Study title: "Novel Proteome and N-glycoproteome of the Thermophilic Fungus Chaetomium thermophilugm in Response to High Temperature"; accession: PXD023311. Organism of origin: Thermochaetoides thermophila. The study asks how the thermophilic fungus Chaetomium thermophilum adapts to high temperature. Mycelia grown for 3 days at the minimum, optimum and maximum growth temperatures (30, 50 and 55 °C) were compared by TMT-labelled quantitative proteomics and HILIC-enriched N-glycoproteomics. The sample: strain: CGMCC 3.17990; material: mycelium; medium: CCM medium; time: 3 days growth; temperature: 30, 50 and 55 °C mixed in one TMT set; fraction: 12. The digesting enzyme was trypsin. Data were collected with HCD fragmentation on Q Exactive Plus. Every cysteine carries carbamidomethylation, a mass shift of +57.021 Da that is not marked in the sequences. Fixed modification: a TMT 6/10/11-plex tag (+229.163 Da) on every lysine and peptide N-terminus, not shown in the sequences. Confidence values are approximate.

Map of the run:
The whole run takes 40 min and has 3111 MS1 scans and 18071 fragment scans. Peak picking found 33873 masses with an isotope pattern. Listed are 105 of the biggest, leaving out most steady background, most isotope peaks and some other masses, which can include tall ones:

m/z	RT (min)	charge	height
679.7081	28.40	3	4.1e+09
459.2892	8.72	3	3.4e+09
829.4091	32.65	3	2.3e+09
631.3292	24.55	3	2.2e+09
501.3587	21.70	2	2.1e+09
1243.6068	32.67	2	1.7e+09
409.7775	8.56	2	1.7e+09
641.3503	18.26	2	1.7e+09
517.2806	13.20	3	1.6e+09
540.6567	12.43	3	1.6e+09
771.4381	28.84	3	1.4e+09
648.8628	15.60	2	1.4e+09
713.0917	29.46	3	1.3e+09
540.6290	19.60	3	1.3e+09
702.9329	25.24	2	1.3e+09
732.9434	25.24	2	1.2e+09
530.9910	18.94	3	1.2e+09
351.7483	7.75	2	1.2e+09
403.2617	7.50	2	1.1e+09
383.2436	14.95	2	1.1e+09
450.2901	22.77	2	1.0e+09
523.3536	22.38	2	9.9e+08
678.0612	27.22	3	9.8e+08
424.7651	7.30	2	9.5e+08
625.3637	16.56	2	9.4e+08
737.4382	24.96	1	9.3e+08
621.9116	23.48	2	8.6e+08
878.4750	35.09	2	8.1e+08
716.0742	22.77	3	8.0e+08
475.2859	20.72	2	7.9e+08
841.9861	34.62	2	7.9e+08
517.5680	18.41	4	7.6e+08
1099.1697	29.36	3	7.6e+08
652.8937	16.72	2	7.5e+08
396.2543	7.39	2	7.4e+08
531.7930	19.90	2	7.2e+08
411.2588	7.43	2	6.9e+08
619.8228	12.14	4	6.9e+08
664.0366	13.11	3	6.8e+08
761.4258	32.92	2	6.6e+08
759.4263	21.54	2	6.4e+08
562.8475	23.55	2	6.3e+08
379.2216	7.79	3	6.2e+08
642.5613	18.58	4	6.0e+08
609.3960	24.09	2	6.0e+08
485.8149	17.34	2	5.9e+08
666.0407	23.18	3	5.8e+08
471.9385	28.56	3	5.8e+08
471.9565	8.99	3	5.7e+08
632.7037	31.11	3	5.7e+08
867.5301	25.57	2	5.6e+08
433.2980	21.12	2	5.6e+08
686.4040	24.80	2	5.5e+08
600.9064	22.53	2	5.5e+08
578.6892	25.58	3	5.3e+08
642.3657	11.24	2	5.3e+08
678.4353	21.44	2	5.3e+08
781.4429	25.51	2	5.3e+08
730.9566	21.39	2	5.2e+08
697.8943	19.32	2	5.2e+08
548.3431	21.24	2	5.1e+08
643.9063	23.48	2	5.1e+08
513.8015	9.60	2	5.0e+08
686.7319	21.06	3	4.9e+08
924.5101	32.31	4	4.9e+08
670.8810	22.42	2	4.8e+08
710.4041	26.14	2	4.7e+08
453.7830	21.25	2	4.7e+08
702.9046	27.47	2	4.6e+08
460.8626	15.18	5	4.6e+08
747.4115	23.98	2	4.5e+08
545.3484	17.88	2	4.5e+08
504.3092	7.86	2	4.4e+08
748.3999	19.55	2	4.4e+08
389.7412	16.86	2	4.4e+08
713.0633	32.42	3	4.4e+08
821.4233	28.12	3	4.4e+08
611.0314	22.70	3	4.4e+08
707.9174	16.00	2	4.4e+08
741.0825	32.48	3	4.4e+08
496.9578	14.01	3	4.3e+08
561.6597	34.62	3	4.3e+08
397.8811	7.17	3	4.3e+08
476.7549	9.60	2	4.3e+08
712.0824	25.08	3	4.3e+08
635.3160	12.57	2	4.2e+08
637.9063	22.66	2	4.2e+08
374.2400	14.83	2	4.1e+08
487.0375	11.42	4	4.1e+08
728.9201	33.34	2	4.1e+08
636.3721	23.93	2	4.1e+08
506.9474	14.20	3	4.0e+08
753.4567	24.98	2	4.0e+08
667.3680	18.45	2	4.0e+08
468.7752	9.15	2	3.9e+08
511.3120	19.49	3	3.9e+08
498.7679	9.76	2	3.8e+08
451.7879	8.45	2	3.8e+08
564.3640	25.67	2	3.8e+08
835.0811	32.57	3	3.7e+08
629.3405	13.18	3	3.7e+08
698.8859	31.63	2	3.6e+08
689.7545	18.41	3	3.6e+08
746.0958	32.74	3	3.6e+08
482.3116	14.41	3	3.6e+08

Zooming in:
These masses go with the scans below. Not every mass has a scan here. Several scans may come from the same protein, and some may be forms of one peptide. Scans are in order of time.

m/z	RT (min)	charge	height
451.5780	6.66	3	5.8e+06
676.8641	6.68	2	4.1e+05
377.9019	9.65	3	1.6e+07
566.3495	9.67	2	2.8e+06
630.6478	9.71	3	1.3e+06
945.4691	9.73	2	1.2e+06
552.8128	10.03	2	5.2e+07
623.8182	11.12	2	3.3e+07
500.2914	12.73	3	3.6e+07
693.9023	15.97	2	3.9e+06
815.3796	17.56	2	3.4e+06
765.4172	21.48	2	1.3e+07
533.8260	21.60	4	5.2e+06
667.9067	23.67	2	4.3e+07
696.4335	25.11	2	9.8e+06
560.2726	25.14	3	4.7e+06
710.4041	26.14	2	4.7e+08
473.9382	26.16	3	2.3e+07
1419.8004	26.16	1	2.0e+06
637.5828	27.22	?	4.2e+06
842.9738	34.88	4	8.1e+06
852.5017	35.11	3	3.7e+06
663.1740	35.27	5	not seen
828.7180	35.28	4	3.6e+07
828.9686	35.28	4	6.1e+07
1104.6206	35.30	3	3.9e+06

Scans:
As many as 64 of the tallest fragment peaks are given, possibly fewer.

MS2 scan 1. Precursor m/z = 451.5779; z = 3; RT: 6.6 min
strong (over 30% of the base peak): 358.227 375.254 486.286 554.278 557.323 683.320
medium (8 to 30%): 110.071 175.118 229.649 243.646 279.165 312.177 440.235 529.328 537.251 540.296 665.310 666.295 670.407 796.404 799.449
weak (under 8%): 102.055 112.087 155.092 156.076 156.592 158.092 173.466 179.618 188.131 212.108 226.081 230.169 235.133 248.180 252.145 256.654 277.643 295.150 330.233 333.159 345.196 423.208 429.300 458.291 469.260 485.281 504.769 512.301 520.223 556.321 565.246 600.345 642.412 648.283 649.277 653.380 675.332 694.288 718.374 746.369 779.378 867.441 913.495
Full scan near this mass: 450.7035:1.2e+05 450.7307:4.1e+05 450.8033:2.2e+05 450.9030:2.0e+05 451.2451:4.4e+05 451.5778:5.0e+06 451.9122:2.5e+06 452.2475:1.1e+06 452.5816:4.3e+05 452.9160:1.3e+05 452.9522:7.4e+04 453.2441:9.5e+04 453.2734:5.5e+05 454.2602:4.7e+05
Matched peaks: y_1 175.118; y_2 312.177; y_2 2+ 156.592; y_3 440.235; y_4 554.278; y_4 2+ 277.643; y_5 683.320; y_6 796.404; y_7 867.441; b_1 358.227; b_2 486.286; b_3 557.323; b_4 670.407; b_5 799.449; b_6 913.495; y_1-NH3 158.092; y_2-NH3 295.150; y_3-NH3 423.208; y_3-NH3 2+ 212.108; y_4-NH3 537.251; y_5-H2O 665.310; y_5-NH3 666.295; y_5-H2O 2+ 333.159; y_6-NH3 779.378; b_2-NH3 469.260; b_3-NH3 540.296; b_4-NH3 653.380; a_1 330.233; a_2 458.291; a_3 529.328; a_4 642.412; imm. E 102.055; imm. H 110.071; imm. R-NH3 112.087; cleaved tag 230.169
Best hit: QQALENQHR
Confidence in the match: 99%
Lower-ranked matches: none in contention
Protein: t-SNARE coiled-coil homology domain-containing protein (CTHT_0060980, G0SF67, Chaetomium thermophilum)

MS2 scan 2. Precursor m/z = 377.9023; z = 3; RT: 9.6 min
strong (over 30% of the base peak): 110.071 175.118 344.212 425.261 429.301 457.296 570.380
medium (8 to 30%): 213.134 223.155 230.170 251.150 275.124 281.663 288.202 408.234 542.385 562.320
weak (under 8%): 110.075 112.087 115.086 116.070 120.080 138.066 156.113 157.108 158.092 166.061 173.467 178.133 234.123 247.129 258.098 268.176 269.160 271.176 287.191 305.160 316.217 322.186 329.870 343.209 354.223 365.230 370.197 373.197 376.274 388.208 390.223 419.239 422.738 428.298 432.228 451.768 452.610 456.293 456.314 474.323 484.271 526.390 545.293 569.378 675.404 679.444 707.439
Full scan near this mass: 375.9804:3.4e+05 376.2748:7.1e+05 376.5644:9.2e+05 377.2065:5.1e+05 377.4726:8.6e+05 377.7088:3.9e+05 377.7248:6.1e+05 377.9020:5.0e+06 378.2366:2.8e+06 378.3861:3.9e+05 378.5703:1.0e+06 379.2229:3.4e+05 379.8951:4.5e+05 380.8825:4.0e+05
Matched peaks: y_1 175.118; y_2 288.202; y_3 425.261; y_3 2+ 213.134; y_4 562.320; y_4 2+ 281.663; y_5 675.404; b_1 287.191; b_2 344.212; b_3 457.296; b_4 570.380; b_5 707.439; b_5 2+ 354.223; y_1-H2O 157.108; y_1-NH3 158.092; y_2-NH3 271.176; y_3-NH3 408.234; y_4-NH3 545.293; a_2 316.217; a_3 429.301; a_4 542.385; a_5 679.444; internal LH-CO 223.155; internal HH-CO 247.129; internal LH 251.150; internal HH 275.124; internal LHH 388.208; imm. H 110.071; imm. R-NH3 112.087; cleaved tag 230.170
Best hit: GGLLHHIR
Confidence in the match: 99%
Lower-ranked matches: none in contention
Protein: RNA recognition motif-containing protein (CTHT_0069940, G0SHG5, Chaetomium thermophilum)

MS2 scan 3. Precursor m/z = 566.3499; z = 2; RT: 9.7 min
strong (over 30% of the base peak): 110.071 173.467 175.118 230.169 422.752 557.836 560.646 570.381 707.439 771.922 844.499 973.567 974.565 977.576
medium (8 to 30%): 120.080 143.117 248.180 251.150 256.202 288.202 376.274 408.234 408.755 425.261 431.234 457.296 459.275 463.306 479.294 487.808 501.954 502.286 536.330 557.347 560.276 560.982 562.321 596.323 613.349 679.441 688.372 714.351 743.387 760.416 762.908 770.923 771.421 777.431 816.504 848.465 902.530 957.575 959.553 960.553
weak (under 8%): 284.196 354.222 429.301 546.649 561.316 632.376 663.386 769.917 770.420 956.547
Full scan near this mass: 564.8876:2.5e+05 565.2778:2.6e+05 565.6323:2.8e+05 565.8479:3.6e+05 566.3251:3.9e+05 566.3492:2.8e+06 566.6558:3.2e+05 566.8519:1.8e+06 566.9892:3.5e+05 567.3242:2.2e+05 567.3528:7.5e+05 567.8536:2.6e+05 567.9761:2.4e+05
Same neutral mass as scan 2, in a different charge state and at about the same time. Recurring here: that scan's b_3, b_4, b_5, b_5 2+, y_1, y_2, y_3 and y_4.
Matched peaks: y_1 175.118; y_2 288.202; y_3 425.261; y_4 562.321; b_3 457.296; b_4 570.381; b_5 707.439; b_5 2+ 354.222; b_6 844.499; b_6 2+ 422.752; b_7 957.575; b_7 2+ 479.294; y_3-NH3 408.234; a_3 429.301; a_5 679.441; a_6 816.504; p-H2O 2+ 557.347; p-NH3 2+ 557.836; internal GLL 284.196; imm. H 110.071; cleaved tag 230.169
Best hit: GGLLHHIR
Confidence in the match: 95%
Lower-ranked matches: none in contention
Protein: RNA recognition motif-containing protein (CTHT_0069940, G0SHG5, Chaetomium thermophilum)

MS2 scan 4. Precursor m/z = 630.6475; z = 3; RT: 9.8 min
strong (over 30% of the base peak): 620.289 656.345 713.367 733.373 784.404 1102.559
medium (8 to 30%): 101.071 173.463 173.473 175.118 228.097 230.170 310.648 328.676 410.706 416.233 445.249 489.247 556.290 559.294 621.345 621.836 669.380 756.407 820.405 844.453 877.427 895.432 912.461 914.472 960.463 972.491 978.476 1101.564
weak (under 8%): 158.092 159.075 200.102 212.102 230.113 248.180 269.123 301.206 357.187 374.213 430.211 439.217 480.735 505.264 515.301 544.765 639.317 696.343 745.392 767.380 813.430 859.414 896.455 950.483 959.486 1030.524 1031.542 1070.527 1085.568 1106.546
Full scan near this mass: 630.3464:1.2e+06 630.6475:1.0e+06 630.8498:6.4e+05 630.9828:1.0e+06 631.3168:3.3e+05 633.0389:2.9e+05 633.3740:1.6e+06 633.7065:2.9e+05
Matched peaks: y_1 175.118; y_3 374.213; y_4 445.249; y_5 559.294; y_6 656.345; y_6 2+ 328.676; y_7 713.367; y_7 2+ 357.187; y_8 784.404; y_9 912.461; y_11 1070.527; b_2 505.264; b_3 620.289; b_4 733.373; b_5 820.405; b_6 877.427; b_7 978.476; y_1-NH3 158.092; y_6-NH3 639.317; y_7-NH3 696.343; y_8-NH3 767.380; y_9-NH3 895.432; b_3-CH4SO 556.290; b_4-CH4SO 669.380; b_5-CH4SO 756.407; b_6-CH4SO 813.430; b_6-H2O 859.414; b_7-CH4SO 914.472; b_7-H2O 960.463; a_7 950.483; internal GT 159.075; internal QA 200.102; internal PN 212.102; internal TQ 230.113; internal GPN 269.123; imm. Q 101.071; cleaved tag 230.170
Best hit: M(+15.99)QDLSGTQAGPNAQAR
Confidence in the match: 99%
Lower-ranked matches: none in contention
Protein: RNA recognition motif-containing protein (CTHT_0069940, G0SHG5, Chaetomium thermophilum)

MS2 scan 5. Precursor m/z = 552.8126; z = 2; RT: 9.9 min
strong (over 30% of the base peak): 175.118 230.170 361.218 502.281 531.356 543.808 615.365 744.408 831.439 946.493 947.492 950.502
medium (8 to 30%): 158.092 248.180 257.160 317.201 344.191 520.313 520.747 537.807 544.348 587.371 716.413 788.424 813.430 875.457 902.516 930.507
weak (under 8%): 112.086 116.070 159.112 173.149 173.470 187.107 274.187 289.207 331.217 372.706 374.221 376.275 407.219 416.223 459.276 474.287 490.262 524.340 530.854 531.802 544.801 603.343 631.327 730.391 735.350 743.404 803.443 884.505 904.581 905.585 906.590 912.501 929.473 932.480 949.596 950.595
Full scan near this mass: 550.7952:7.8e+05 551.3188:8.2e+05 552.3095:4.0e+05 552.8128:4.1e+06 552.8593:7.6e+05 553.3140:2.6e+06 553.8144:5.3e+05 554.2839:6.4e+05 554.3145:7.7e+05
Matched peaks: y_1 175.118; y_2 274.187; y_3 361.218; y_4 490.262; y_5 603.343; y_7 788.424; b_1 317.201; b_2 374.221; b_3 502.281; b_4 615.365; b_5 744.408; b_6 831.439; b_7 930.507; y_1-NH3 158.092; y_2-NH3 257.160; y_3-NH3 344.191; b_6-H2O 813.430; b_7-H2O 912.501; a_1 289.207; a_3 474.287; a_4 587.371; a_5 716.413; a_6 803.443; a_7 902.516; p-H2O 2+ 543.808; internal SV-CO 159.112; internal SV 187.107; imm. R-NH3 112.086; cleaved tag 230.170
Best hit: SGQIESVR
Confidence in the match: 99%
Lower-ranked matches: none in contention
Protein: RNA recognition motif-containing protein (CTHT_0069940, G0SHG5, Chaetomium thermophilum)

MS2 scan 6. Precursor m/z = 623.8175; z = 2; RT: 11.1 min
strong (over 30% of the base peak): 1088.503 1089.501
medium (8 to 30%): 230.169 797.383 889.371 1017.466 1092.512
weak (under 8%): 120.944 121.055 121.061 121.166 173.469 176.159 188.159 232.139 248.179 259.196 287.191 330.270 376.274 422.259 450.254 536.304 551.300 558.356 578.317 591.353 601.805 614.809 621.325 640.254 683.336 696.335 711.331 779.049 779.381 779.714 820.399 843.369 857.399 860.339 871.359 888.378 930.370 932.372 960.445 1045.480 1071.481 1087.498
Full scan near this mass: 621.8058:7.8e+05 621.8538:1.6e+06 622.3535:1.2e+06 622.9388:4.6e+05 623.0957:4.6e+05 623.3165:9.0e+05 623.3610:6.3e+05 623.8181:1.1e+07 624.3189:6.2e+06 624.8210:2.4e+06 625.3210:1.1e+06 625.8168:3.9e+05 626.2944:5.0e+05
Matched peaks: nothing assigned
Best hit: unidentified

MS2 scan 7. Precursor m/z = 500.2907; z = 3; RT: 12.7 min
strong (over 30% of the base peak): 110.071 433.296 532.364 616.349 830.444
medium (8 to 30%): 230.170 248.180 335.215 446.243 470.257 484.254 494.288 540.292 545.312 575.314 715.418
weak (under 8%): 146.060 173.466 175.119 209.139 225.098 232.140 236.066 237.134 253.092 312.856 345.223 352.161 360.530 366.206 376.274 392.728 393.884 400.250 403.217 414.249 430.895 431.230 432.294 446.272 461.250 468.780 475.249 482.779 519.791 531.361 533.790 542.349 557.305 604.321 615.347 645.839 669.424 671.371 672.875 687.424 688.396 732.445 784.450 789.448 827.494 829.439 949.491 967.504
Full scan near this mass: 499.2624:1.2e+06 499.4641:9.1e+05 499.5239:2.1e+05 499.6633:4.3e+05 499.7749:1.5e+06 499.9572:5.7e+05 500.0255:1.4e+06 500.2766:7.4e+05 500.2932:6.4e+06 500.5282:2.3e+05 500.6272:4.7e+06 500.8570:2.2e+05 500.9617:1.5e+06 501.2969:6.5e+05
Matched peaks: y_1 376.274; y_2 433.296; y_3 532.364; y_4 669.424; y_4 2+ 335.215; y_5 784.450; y_5 2+ 392.728; b_2 446.243; b_3 545.312; b_4 616.349; b_5 715.418; b_6 830.444; b_7 967.504; b_7 2+ 484.254; b_8 2+ 533.790; y_7-H2O 2+ 468.780; b_7-H2O 949.491; b_7-H2O 2+ 475.249; a_5 687.424; p-H2O 3+ 494.288; internal HV-CO 209.139; internal DH-CO 225.098; internal HV 237.134; internal DH 253.092; internal VDH 352.161; imm. H 110.071; cleaved tag 230.170
Best hit: TDVAVDHVGK
Confidence in the match: 99%
Lower-ranked matches: none in contention
Protein: t-SNARE coiled-coil homology domain-containing protein (CTHT_0060980, G0SF67, Chaetomium thermophilum)

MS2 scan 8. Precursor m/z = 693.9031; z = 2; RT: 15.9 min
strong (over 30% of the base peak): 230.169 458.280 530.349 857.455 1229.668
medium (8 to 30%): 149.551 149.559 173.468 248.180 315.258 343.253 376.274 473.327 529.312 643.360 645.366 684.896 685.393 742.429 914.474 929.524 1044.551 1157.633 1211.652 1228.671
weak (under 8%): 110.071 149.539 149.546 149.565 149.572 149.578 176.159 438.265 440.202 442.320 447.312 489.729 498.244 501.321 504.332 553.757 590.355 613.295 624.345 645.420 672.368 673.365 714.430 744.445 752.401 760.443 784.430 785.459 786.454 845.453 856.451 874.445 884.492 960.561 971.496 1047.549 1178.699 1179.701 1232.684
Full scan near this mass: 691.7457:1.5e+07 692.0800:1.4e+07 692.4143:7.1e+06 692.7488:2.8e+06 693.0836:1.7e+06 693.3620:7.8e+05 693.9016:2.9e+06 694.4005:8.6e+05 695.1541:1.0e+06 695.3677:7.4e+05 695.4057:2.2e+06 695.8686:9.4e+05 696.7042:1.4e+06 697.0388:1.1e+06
Matched peaks: y_1 376.274; y_2 473.327; y_3 530.349; y_5 744.445; y_7 929.524; y_8 1044.551; b_1 343.253; b_2 458.280; b_3 529.312; b_4 643.360; b_5 742.429; b_6 857.455; b_7 914.474; a_1 315.258; a_3 501.321; a_5 714.430; p-H2O 2+ 684.896; p-NH3 2+ 685.393; cleaved tag 230.169
Best hit: IDANVDGPK
Confidence in the match: 99%
Lower-ranked matches: none in contention
Protein: Amine oxidase (CTHT_0044710, G0S964, Chaetomium thermophilum)

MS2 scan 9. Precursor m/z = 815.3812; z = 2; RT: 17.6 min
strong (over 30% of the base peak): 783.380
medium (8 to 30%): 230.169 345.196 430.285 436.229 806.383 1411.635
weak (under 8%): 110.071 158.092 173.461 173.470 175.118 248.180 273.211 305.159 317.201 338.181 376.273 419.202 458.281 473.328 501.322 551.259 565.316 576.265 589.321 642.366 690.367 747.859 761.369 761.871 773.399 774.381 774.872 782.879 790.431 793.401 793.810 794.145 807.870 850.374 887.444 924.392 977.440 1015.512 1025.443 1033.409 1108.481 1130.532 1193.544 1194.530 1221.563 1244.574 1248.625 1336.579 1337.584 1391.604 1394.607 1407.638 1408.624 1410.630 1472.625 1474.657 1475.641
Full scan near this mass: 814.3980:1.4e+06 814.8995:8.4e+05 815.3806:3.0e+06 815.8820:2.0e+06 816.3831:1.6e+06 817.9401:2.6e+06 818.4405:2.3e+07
Matched peaks: y_1 175.118; y_3 436.229; y_4 551.259; b_1 345.196; b_2 458.281; b_3 589.321; b_4 690.367; b_8 1194.530; y_1-NH3 158.092; y_2-NH3 305.159; y_3-NH3 419.202; y_8-CH4SO 977.440; y_9-CH4SO 1108.481; y_10-CH4SO 1221.563; b_5-CH4SO 773.399; b_6-CH4SO 887.444; b_7-CH4SO 1015.512; b_8-CH4SO 1130.532; b_9-CH4SO 1244.574; a_1 317.201; a_2 430.285; p-CH4SO 2+ 783.380; cleaved tag 230.169
Best hit: DIMTM(+15.99)NQDNFR
Confidence in the match: 65%
Lower-ranked matches: DIM(+15.99)TMNQDNFR (prob. 30%)
These differ only in where the modification sits.
Protein: Phosphoketolase-like protein (CTHT_0017250, G0S2H5, Chaetomium thermophilum)

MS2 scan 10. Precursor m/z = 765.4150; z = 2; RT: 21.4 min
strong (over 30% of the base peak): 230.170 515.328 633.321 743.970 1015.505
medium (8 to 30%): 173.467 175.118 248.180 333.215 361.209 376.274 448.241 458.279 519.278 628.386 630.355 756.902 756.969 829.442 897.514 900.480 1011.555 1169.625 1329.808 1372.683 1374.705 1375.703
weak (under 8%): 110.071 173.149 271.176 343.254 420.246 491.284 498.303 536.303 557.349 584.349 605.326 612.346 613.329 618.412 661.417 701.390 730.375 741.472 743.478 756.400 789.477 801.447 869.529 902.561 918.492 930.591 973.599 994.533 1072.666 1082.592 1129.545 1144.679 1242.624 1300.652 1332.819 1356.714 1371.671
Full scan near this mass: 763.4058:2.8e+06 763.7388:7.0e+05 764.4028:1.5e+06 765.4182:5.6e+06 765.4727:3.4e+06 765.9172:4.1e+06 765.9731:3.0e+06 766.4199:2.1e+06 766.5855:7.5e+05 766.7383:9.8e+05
Matched peaks: y_1 175.118; y_5 515.328; y_6 630.355; y_7 701.390; y_9 897.514; y_10 1011.555; y_11 1082.592; y_12 1169.625; b_1 361.209; b_2 448.241; b_3 519.278; b_4 633.321; b_5 730.375; b_6 829.442; b_7 900.480; b_8 1015.505; b_10 1129.545; b_11 1242.624; y_2-NH3 271.176; y_5-NH3 498.303; y_6-NH3 613.329; y_10-NH3 994.533; a_1 333.215; a_2 420.246; a_3 491.284; a_4 605.326; a_6 801.447; p-NH3 2+ 756.902; cleaved tag 230.170
Best hit: MSANPVAN(+0.98)GGLLR
Confidence in the match: 99%
Lower-ranked matches: none in contention
Protein: Phosphoketolase-like protein (CTHT_0017250, G0S2H5, Chaetomium thermophilum)

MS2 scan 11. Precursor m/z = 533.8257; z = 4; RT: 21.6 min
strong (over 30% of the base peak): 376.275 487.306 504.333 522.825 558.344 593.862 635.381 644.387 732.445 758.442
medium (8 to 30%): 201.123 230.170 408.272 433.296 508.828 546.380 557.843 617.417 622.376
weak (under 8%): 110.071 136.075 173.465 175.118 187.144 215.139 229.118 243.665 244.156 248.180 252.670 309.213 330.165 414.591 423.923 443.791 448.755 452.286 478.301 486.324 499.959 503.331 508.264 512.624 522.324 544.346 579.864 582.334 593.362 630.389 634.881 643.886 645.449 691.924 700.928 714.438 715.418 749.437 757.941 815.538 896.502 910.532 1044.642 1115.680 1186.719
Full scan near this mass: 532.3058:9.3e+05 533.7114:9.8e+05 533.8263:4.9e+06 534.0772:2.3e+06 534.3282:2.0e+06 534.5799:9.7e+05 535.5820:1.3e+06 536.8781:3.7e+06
Matched peaks: y_1 376.275; y_2 504.333; y_2 2+ 252.670; y_3 617.417; y_3 2+ 309.213; y_4 732.445; b_3 815.538; b_3 2+ 408.272; b_4 2+ 443.791; b_5 2+ 487.306; b_6 1044.642; b_6 2+ 522.825; b_7 1115.680; b_7 2+ 558.344; b_8 1186.719; b_8 2+ 593.862; b_9 2+ 644.387; b_10 2+ 700.928; b_11 2+ 758.442; y_2-H2O 486.324; y_2-NH3 2+ 244.156; y_4-H2O 714.438; y_4-NH3 715.418; b_5-H2O 2+ 478.301; b_9-H2O 2+ 635.381; b_10-H2O 2+ 691.924; b_11-H2O 2+ 749.437; internal TL-CO 187.144; internal LD-CO 201.123; internal TL 215.139; internal LD 229.118; internal TLD 330.165; cleaved tag 230.170
Best hit: KLDASAAATLDIQK
Confidence in the match: 99%
Lower-ranked matches: none in contention
Protein: Transaldolase (CTHT_0013420, G0S1F6, Chaetomium thermophilum)

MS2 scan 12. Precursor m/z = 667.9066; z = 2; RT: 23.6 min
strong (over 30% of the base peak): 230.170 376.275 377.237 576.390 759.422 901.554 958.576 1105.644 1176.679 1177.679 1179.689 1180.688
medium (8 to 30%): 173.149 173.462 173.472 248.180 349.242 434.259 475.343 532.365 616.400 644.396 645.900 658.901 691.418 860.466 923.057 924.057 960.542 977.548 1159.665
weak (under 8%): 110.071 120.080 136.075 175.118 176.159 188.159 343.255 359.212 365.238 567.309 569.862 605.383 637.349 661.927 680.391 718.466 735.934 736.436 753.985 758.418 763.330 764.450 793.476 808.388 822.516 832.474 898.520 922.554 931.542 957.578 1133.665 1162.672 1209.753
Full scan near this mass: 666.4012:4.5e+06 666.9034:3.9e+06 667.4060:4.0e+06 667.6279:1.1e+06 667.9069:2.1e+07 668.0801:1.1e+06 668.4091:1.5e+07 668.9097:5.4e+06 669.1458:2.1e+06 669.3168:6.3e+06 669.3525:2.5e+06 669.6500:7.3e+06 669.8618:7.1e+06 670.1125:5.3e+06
Matched peaks: y_1 376.275; y_2 475.343; y_3 576.390; y_4 691.418; y_6 901.554; y_7 958.576; b_1 377.237; b_2 434.259; b_4 644.396; b_5 759.422; b_6 860.466; a_1 349.242; a_4 616.400; a_6 832.474; p-H2O 2+ 658.901; imm. F 120.080; cleaved tag 230.170
Best hit: FGPIDTVK
Confidence in the match: 99%
Lower-ranked matches: none in contention
Protein: RNA recognition motif-containing protein (CTHT_0069940, G0SHG5, Chaetomium thermophilum)

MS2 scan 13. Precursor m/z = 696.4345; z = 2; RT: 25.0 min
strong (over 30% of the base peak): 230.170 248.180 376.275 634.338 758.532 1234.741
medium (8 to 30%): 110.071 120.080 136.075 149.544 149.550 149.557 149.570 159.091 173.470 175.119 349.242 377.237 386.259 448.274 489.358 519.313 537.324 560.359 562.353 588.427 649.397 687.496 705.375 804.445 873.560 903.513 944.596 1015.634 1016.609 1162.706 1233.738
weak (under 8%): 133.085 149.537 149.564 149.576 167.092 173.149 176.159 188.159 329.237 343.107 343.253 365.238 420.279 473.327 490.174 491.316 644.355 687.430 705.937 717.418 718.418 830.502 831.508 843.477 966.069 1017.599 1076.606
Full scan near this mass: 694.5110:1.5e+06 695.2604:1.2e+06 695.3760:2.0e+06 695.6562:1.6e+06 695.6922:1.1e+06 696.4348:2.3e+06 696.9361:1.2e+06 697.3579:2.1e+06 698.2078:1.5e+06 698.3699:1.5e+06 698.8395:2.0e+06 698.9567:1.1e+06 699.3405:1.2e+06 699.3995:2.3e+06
Matched peaks: y_1 376.275; y_2 489.358; y_3 588.427; y_4 687.496; y_5 758.532; y_6 873.560; y_7 944.596; y_8 1015.634; b_1 377.237; b_2 448.274; b_3 519.313; b_4 634.338; b_5 705.375; b_6 804.445; b_7 903.513; a_1 349.242; a_2 420.279; a_3 491.316; p-H2O 2+ 687.430; imm. F 120.080; cleaved tag 230.170
Best hit: FAADAVVLK
Confidence in the match: 99%
Lower-ranked matches: none in contention
Protein: Transaldolase (CTHT_0013420, G0S1F6, Chaetomium thermophilum)

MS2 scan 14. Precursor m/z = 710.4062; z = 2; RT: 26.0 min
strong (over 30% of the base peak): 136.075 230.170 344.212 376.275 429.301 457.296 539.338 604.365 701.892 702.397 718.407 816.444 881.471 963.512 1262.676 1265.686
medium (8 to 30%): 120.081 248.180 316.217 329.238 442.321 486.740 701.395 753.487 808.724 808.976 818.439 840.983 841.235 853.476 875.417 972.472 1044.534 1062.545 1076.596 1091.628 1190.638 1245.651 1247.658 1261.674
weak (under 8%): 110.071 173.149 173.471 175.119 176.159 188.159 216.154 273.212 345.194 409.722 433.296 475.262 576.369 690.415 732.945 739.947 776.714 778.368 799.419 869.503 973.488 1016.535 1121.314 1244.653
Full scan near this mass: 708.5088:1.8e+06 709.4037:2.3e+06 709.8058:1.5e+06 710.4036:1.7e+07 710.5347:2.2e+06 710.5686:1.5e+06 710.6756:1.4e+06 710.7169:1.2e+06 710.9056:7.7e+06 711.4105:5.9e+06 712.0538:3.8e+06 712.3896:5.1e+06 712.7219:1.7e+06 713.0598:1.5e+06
Matched peaks: y_1 376.275; y_2 539.338; y_3 702.397; y_4 816.444; y_5 963.512; y_6 1076.596; b_1 344.212; b_2 457.296; b_3 604.365; b_4 718.407; b_5 881.471; b_6 1044.534; y_4-NH3 799.419; a_1 316.217; a_2 429.301; a_3 576.369; a_4 690.415; a_5 853.476; a_6 1016.535; p-H2O 2+ 701.395; p-NH3 2+ 701.892; imm. F 120.081; imm. Y 136.075; cleaved tag 230.170
Best hit: NIFNYYK
Confidence in the match: 99%
Lower-ranked matches: none in contention
Protein: Transaldolase (CTHT_0013420, G0S1F6, Chaetomium thermophilum)

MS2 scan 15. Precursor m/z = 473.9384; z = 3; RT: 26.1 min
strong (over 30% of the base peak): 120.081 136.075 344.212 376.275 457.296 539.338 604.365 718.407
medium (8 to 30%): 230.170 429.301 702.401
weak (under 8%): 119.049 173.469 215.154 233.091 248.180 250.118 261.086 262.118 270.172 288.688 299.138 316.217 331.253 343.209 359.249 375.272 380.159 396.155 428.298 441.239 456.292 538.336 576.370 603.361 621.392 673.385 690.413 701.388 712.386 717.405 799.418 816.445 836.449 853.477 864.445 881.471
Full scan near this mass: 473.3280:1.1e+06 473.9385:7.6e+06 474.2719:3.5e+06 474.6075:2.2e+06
Same neutral mass as scan 14, in a different charge state and at about the same time. The peaks in common include scan 14's b_2, b_3, b_4, b_5, y_1, y_2, y_3 and y_4.
Matched peaks: y_1 376.275; y_2 539.338; y_2 2+ 270.172; y_3 702.401; y_4 816.445; b_1 344.212; b_2 457.296; b_3 604.365; b_4 718.407; b_5 881.471; y_1-NH3 359.249; y_4-NH3 799.418; b_5-NH3 864.445; a_1 316.217; a_2 429.301; a_3 576.370; a_4 690.413; a_5 853.477; internal FN 262.118; imm. F 120.081; imm. Y 136.075; cleaved tag 230.170
Best hit: NIFNYYK
Confidence in the match: 99%
Lower-ranked matches: none in contention
Protein: Transaldolase (CTHT_0013420, G0S1F6, Chaetomium thermophilum)

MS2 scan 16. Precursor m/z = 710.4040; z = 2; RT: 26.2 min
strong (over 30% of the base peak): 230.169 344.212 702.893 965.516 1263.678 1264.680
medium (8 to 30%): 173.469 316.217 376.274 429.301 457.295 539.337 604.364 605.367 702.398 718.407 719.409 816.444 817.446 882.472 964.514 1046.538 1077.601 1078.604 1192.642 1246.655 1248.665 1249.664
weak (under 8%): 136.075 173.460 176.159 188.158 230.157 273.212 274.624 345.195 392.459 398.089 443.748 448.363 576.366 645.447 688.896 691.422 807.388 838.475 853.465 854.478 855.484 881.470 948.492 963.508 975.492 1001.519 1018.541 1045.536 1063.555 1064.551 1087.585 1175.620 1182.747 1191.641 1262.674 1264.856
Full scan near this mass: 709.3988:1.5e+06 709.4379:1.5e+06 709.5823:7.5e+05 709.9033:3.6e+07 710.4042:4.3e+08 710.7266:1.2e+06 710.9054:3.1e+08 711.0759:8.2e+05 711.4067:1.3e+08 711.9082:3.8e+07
The same neutral mass as scan 15, in a different charge state and at about the same time. Recurring here: that scan's b_2, b_3, b_4, b_5, y_1, y_2, y_3 and y_4.
Matched peaks: y_1 376.274; y_2 539.337; y_3 702.398; y_4 816.444; y_5 963.508; b_1 344.212; b_2 457.295; b_3 604.364; b_4 718.407; b_5 881.470; a_1 316.217; a_2 429.301; a_3 576.366; imm. Y 136.075; cleaved tag 230.169
Best hit: NIFNYYK
Confidence in the match: 99%
Lower-ranked matches: none in contention
Protein: Transaldolase (CTHT_0013420, G0S1F6, Chaetomium thermophilum)

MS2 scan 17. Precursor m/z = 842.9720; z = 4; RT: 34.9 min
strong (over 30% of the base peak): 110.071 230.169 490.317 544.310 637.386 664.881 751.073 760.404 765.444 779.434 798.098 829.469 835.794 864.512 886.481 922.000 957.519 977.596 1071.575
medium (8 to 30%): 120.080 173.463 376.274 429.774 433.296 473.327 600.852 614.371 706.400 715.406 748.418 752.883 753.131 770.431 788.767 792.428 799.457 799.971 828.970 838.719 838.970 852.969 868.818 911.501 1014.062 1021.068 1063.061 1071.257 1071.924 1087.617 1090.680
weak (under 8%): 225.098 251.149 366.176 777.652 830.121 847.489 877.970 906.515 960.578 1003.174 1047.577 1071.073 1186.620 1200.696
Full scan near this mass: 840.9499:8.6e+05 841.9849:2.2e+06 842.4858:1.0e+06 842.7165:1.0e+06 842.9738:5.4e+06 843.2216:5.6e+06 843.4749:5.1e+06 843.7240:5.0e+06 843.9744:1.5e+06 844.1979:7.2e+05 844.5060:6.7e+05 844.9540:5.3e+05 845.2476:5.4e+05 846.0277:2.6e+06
Matched peaks: nothing assigned
Best hit: unknown

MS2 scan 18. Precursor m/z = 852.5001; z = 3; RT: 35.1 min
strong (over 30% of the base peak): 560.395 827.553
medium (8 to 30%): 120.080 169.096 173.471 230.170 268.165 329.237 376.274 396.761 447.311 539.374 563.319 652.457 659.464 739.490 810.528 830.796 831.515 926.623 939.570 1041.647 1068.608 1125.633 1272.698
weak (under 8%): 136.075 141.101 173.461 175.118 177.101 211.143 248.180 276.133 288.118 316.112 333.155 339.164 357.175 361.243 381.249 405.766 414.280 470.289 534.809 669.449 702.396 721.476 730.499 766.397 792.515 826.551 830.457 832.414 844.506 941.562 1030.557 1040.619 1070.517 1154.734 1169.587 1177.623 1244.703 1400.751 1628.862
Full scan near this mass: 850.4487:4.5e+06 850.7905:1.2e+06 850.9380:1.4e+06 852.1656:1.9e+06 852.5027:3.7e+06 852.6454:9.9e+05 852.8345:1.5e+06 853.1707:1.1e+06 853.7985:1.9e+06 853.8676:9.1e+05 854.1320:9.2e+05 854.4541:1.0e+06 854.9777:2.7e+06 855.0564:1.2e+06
Matched peaks: y_1 376.274; y_2 447.311; y_3 560.395; y_4 659.464; y_5 730.499; y_6 827.553; y_6 2+ 414.280; y_7 926.623; y_8 1041.647; y_9 1154.734; b_1 329.237; b_3 539.374; b_4 652.457; b_5 739.490; b_6 810.528; b_7 939.570; b_8 1068.608; b_9 1125.633; b_10 1272.698; b_11 1400.751; b_13 1628.862; y_6-NH3 2+ 405.766; b_5-H2O 721.476; b_6-H2O 792.515; a_8 1040.619; a_10 1244.703; internal PA-CO 141.101; internal PA 169.096; internal PL 211.143; internal VPA 268.165; internal FQ 276.133; internal SAE 288.118; internal EEG 316.112; internal GFQ 333.155; internal QID 357.175; internal PAVL 381.249; imm. F 120.080; cleaved tag 230.170
Best hit: VPLLSAEEGFQIDVPAVLAK selected as M+1
Confidence in the match: 99%
Lower-ranked matches: none in contention
Protein: histidinol-phosphate transaminase (CTHT_0038560, G0S8M0, Chaetomium thermophilum)

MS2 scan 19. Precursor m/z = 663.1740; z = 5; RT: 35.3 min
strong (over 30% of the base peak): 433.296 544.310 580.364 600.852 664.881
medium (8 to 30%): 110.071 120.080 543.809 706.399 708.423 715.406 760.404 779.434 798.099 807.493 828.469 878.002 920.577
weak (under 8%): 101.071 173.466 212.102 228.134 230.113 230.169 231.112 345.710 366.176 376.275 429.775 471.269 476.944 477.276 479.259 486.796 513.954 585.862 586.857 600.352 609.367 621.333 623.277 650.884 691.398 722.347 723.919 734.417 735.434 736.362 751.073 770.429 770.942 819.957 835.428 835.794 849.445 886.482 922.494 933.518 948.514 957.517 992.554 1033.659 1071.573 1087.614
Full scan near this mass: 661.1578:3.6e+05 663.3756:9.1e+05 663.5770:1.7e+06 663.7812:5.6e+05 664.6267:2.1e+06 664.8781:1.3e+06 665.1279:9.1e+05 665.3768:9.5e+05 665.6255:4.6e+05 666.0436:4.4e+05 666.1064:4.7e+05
Matched peaks: y_1 376.275; y_2 433.296; y_3 580.364; y_4 708.423; y_5 807.493; y_6 920.577; y_7 1033.659; y_8 2+ 585.862; y_11 2+ 735.434; y_13 2+ 828.469; y_14 2+ 878.002; y_16 2+ 992.554; b_4 2+ 429.775; b_6 2+ 486.796; b_7 1087.614; b_7 2+ 544.310; b_8 2+ 600.852; b_9 2+ 664.881; b_10 2+ 715.406; b_11 2+ 779.434; b_13 2+ 886.482; b_15 2+ 957.517; b_17 2+ 1071.573; b_18 3+ 760.404; b_19 3+ 798.099; b_20 3+ 835.794; y_4-NH3 691.398; y_15-NH3 2+ 933.518; b_10-H2O 2+ 706.399; b_11-H2O 2+ 770.429; b_12-H2O 2+ 819.957; b_15-H2O 2+ 948.514; internal QT-H2O 212.102; internal QV 228.134; internal QT 230.113; internal LDH 366.176; internal LDHL 479.259; imm. Q 101.071; imm. H 110.071; imm. F 120.080; cleaved tag 230.169
Best hit: AKAEGGDIQTQVDAALDHLLVQFGK
Confidence in the match: 99%
Lower-ranked matches: none in contention
Protein: Transaldolase (CTHT_0013420, G0S1F6, Chaetomium thermophilum)

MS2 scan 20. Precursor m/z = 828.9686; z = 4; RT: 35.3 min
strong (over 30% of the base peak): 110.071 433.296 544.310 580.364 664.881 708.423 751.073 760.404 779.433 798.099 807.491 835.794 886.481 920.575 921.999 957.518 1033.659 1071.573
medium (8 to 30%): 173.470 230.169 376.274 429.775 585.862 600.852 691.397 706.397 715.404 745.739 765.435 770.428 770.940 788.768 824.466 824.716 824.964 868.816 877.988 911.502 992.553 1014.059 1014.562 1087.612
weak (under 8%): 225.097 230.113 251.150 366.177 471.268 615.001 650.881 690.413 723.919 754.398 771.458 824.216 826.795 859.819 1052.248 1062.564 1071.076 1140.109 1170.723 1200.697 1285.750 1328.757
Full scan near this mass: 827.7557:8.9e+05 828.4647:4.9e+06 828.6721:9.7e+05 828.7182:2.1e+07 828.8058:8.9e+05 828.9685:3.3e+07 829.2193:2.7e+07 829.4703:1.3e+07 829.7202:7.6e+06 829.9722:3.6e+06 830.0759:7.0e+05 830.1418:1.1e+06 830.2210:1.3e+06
Matched peaks: y_1 376.274; y_2 433.296; y_3 580.364; y_4 708.423; y_5 807.491; y_6 920.575; y_7 1033.659; y_8 1170.723; y_8 2+ 585.862; y_9 1285.750; y_16 2+ 992.553; b_4 2+ 429.775; b_7 1087.612; b_7 2+ 544.310; b_8 1200.697; b_8 2+ 600.852; b_9 1328.757; b_9 2+ 664.881; b_10 2+ 715.404; b_11 2+ 779.433; b_13 2+ 886.481; b_14 2+ 921.999; b_15 2+ 957.518; b_16 2+ 1014.059; b_17 2+ 1071.573; b_18 2+ 1140.109; b_18 3+ 760.404; b_19 3+ 798.099; b_20 3+ 835.794; b_21 3+ 868.816; b_22 3+ 911.502; y_4-H2O 690.413; y_4-NH3 691.397; b_10-H2O 2+ 706.397; b_11-H2O 2+ 770.428; b_17-H2O 2+ 1062.564; p-H2O 4+ 824.216; p-NH3 4+ 824.466; internal QT 230.113; internal HL 251.150; internal LDH 366.177; imm. H 110.071; cleaved tag 230.169; p-NH3 4+ isotope 824.716; p-NH3 4+ 2nd isotope 824.964; b_16 2+ isotope 1014.562
Best hit: AKAEGGDIQTQVDAALDHLLVQFGK selected as M+1
Confidence in the match: 99%
Lower-ranked matches: none in contention
Protein: Transaldolase (CTHT_0013420, G0S1F6, Chaetomium thermophilum)

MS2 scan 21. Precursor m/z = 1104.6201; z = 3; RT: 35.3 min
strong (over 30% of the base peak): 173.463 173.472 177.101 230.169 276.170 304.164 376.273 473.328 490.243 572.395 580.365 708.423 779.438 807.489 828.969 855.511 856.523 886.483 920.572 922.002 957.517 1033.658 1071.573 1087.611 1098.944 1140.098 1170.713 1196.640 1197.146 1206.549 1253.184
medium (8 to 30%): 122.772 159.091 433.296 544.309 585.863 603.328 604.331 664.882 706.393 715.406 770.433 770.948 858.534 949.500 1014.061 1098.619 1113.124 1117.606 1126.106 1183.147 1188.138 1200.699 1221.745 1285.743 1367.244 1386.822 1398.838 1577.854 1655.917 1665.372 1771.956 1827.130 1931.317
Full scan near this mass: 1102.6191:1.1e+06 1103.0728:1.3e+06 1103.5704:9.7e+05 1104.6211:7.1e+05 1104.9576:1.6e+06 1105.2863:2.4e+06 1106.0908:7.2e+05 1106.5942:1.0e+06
Same neutral mass as scan 19, in a different charge state and at about the same time. Shared peaks include that scan's y_1, y_2, y_3, y_4, y_5, y_6, y_7 and y_8 2+.
Matched peaks: y_1 376.273; y_2 433.296; y_3 580.365; y_4 708.423; y_5 807.489; y_6 920.572; y_7 1033.658; y_8 1170.713; y_8 2+ 585.863; y_9 1285.743; y_10 1398.838; y_12 2+ 770.948; y_13 1655.917; y_18 2+ 1113.124; b_4 858.534; b_7 1087.611; b_7 2+ 544.309; b_8 1200.699; b_9 2+ 664.882; b_10 2+ 715.406; b_11 2+ 779.438; b_12 2+ 828.969; b_13 1771.956; b_13 2+ 886.483; b_14 2+ 922.002; b_15 2+ 957.517; b_16 2+ 1014.061; b_17 2+ 1071.573; b_18 2+ 1140.098; b_19 2+ 1196.640; b_20 2+ 1253.184; b_10-H2O 2+ 706.393; b_11-H2O 2+ 770.433; b_19-NH3 2+ 1188.138; p-H2O 3+ 1098.619; p-NH3 3+ 1098.944; cleaved tag 230.169; b_19 2+ isotope 1197.146
Best hit: AKAEGGDIQTQVDAALDHLLVQFGK
Confidence in the match: 99%
Lower-ranked matches: none in contention
Protein: Transaldolase (CTHT_0013420, G0S1F6, Chaetomium thermophilum)

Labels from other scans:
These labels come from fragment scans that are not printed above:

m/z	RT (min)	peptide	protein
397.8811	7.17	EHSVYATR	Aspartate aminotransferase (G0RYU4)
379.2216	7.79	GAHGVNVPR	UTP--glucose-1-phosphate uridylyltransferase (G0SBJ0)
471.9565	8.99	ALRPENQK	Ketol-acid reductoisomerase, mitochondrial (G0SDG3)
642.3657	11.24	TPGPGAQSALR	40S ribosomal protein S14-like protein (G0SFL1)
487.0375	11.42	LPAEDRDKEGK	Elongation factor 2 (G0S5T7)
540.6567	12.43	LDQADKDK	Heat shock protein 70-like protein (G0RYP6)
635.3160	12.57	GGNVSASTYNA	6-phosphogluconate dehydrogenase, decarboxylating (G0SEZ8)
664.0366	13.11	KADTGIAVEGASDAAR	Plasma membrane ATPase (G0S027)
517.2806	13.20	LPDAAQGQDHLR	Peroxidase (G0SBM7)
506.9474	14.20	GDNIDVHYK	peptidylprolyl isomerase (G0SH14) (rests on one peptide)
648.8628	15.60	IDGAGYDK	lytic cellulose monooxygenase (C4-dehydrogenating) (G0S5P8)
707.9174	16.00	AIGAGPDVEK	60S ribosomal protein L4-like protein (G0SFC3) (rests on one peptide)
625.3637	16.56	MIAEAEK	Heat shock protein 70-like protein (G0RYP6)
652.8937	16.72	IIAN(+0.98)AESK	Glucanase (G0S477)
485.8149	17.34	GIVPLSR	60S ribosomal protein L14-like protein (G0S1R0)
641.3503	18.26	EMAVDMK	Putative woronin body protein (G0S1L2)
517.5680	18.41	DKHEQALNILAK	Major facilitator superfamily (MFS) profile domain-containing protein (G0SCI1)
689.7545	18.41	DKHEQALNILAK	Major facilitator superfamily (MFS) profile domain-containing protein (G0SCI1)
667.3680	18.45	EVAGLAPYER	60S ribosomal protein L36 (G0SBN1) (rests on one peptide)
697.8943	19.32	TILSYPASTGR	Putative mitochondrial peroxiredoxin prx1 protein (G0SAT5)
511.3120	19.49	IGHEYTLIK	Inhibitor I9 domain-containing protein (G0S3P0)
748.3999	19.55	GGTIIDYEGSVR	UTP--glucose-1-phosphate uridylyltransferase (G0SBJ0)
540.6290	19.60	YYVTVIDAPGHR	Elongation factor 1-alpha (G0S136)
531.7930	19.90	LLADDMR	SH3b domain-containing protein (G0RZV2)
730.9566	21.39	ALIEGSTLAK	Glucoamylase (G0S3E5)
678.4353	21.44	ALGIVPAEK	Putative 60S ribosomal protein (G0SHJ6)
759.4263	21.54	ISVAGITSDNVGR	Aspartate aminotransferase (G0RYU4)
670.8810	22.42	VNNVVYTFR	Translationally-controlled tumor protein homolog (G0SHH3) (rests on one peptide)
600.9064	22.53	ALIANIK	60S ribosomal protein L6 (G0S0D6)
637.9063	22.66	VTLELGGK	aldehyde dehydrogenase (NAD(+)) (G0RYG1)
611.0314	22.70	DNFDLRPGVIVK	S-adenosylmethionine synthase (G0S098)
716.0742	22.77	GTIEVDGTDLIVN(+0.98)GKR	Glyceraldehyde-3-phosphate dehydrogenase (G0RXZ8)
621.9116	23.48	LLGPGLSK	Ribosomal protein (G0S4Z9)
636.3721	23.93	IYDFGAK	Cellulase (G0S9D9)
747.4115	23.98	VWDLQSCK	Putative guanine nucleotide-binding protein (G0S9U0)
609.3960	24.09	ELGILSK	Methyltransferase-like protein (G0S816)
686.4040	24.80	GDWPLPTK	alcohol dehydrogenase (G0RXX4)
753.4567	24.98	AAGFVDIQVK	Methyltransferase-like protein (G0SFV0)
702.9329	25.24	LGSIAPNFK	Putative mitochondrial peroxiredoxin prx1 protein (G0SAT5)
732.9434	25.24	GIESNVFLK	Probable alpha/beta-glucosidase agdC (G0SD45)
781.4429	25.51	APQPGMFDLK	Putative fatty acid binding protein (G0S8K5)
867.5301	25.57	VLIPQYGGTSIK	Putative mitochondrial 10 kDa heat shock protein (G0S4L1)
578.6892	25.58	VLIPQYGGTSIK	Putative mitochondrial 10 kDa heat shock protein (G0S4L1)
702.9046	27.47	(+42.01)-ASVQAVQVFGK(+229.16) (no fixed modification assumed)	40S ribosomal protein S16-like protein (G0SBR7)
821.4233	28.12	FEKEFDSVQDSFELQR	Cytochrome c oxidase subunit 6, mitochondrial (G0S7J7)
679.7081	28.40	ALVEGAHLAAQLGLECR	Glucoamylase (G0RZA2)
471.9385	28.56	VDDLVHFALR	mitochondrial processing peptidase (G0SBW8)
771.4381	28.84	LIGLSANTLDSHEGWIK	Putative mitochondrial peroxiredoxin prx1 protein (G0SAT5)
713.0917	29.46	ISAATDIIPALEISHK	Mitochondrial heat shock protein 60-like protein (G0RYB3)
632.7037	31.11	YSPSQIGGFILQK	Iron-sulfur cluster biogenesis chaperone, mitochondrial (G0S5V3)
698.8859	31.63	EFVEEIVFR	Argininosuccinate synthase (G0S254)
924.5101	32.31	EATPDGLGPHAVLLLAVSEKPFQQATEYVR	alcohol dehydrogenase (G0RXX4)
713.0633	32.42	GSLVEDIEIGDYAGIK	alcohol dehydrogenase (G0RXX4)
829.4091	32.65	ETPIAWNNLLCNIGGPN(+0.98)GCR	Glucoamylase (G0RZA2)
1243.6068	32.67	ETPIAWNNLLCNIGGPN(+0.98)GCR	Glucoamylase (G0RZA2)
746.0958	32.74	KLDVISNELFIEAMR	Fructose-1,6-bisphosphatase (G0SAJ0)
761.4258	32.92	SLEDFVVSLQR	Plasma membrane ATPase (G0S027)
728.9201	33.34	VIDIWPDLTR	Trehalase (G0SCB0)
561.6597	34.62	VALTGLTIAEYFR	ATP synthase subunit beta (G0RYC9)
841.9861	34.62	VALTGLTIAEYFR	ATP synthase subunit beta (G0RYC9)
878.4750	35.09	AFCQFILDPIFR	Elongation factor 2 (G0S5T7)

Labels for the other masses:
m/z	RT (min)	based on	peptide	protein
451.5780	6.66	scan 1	QQALENQHR	t-SNARE coiled-coil homology domain-containing protein (G0SF67)
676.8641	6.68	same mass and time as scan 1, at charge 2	QQALENQHR	t-SNARE coiled-coil homology domain-containing protein (G0SF67)
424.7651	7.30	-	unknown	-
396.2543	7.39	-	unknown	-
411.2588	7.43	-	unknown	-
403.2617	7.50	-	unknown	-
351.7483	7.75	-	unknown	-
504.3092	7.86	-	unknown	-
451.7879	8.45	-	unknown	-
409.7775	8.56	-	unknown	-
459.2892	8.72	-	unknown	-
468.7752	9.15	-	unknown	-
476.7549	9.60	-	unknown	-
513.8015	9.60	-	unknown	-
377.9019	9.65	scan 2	GGLLHHIR	RNA recognition motif-containing protein (G0SHG5)
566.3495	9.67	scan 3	GGLLHHIR	RNA recognition motif-containing protein (G0SHG5)
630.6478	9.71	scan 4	M(+15.99)QDLSGTQAGPNAQAR	RNA recognition motif-containing protein (G0SHG5)
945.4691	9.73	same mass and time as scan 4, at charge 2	M(+15.99)QDLSGTQAGPNAQAR	RNA recognition motif-containing protein (G0SHG5)
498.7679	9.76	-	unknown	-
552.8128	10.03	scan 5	SGQIESVR	RNA recognition motif-containing protein (G0SHG5)
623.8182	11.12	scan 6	unknown	-
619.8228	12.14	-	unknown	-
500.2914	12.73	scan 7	TDVAVDHVGK	t-SNARE coiled-coil homology domain-containing protein (G0SF67)
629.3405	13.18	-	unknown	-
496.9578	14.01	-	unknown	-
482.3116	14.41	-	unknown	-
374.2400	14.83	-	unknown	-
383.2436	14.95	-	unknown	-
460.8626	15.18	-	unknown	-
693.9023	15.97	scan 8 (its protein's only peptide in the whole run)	IDANVDGPK	Amine oxidase (G0S964) (rests on one peptide)
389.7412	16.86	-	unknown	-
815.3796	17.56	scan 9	DIMTM(+15.99)NQDNFR (site uncertain)	Phosphoketolase-like protein (G0S2H5)
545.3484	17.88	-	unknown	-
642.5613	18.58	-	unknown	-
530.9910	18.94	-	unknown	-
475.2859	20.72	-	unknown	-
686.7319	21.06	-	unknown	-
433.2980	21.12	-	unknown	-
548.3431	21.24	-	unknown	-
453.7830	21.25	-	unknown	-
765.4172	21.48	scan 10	MSANPVAN(+0.98)GGLLR	Phosphoketolase-like protein (G0S2H5)
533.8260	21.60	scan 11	KLDASAAATLDIQK	Transaldolase (G0S1F6)
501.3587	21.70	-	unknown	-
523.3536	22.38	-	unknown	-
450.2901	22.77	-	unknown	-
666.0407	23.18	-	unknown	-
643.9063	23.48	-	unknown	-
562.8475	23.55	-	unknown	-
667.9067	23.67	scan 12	FGPIDTVK	RNA recognition motif-containing protein (G0SHG5)
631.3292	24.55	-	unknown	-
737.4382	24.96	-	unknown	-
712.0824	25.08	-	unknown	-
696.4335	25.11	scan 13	FAADAVVLK	Transaldolase (G0S1F6)
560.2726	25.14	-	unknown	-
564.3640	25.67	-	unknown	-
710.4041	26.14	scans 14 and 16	NIFNYYK	Transaldolase (G0S1F6)
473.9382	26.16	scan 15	NIFNYYK	Transaldolase (G0S1F6)
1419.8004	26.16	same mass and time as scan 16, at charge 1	NIFNYYK	Transaldolase (G0S1F6)
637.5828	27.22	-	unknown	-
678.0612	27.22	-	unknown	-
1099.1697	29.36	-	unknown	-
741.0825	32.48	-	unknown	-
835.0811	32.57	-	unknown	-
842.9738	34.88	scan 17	unknown	-
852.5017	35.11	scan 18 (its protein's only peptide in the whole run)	VPLLSAEEGFQIDVPAVLAK selected as M+1	histidinol-phosphate transaminase (G0S8M0) (rests on one peptide)
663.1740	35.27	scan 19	AKAEGGDIQTQVDAALDHLLVQFGK	Transaldolase (G0S1F6)
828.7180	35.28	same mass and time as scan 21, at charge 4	AKAEGGDIQTQVDAALDHLLVQFGK	Transaldolase (G0S1F6)
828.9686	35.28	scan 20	AKAEGGDIQTQVDAALDHLLVQFGK selected as M+1	Transaldolase (G0S1F6)
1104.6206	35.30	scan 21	AKAEGGDIQTQVDAALDHLLVQFGK	Transaldolase (G0S1F6)

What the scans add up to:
- Scans 1 and 7: 2 peptides of t-SNARE coiled-coil homology domain-containing protein (CTHT_0060980, G0SF67, Chaetomium thermophilum). These scans cover residues 284-292 and 370-379 of its 391 residues.
- Scans 2, 3, 4, 5 and 12: 4 peptides of RNA recognition motif-containing protein (CTHT_0069940, G0SHG5, Chaetomium thermophilum). These scans cover residues 1-16, 219-226, 311-318 and 444-451 of its 801 residues.
- Scans 9 and 10: 2 peptides of Phosphoketolase-like protein (CTHT_0017250, G0S2H5, Chaetomium thermophilum). These scans cover residues 378-390 and 425-435 of its 829 residues.
- Scans 11, 13, 14, 15, 16, 19, 20 and 21: 4 peptides of Transaldolase (CTHT_0013420, G0S1F6, Chaetomium thermophilum). These scans cover residues 60-84, 205-211, 259-272 and 303-311 of its 321 residues.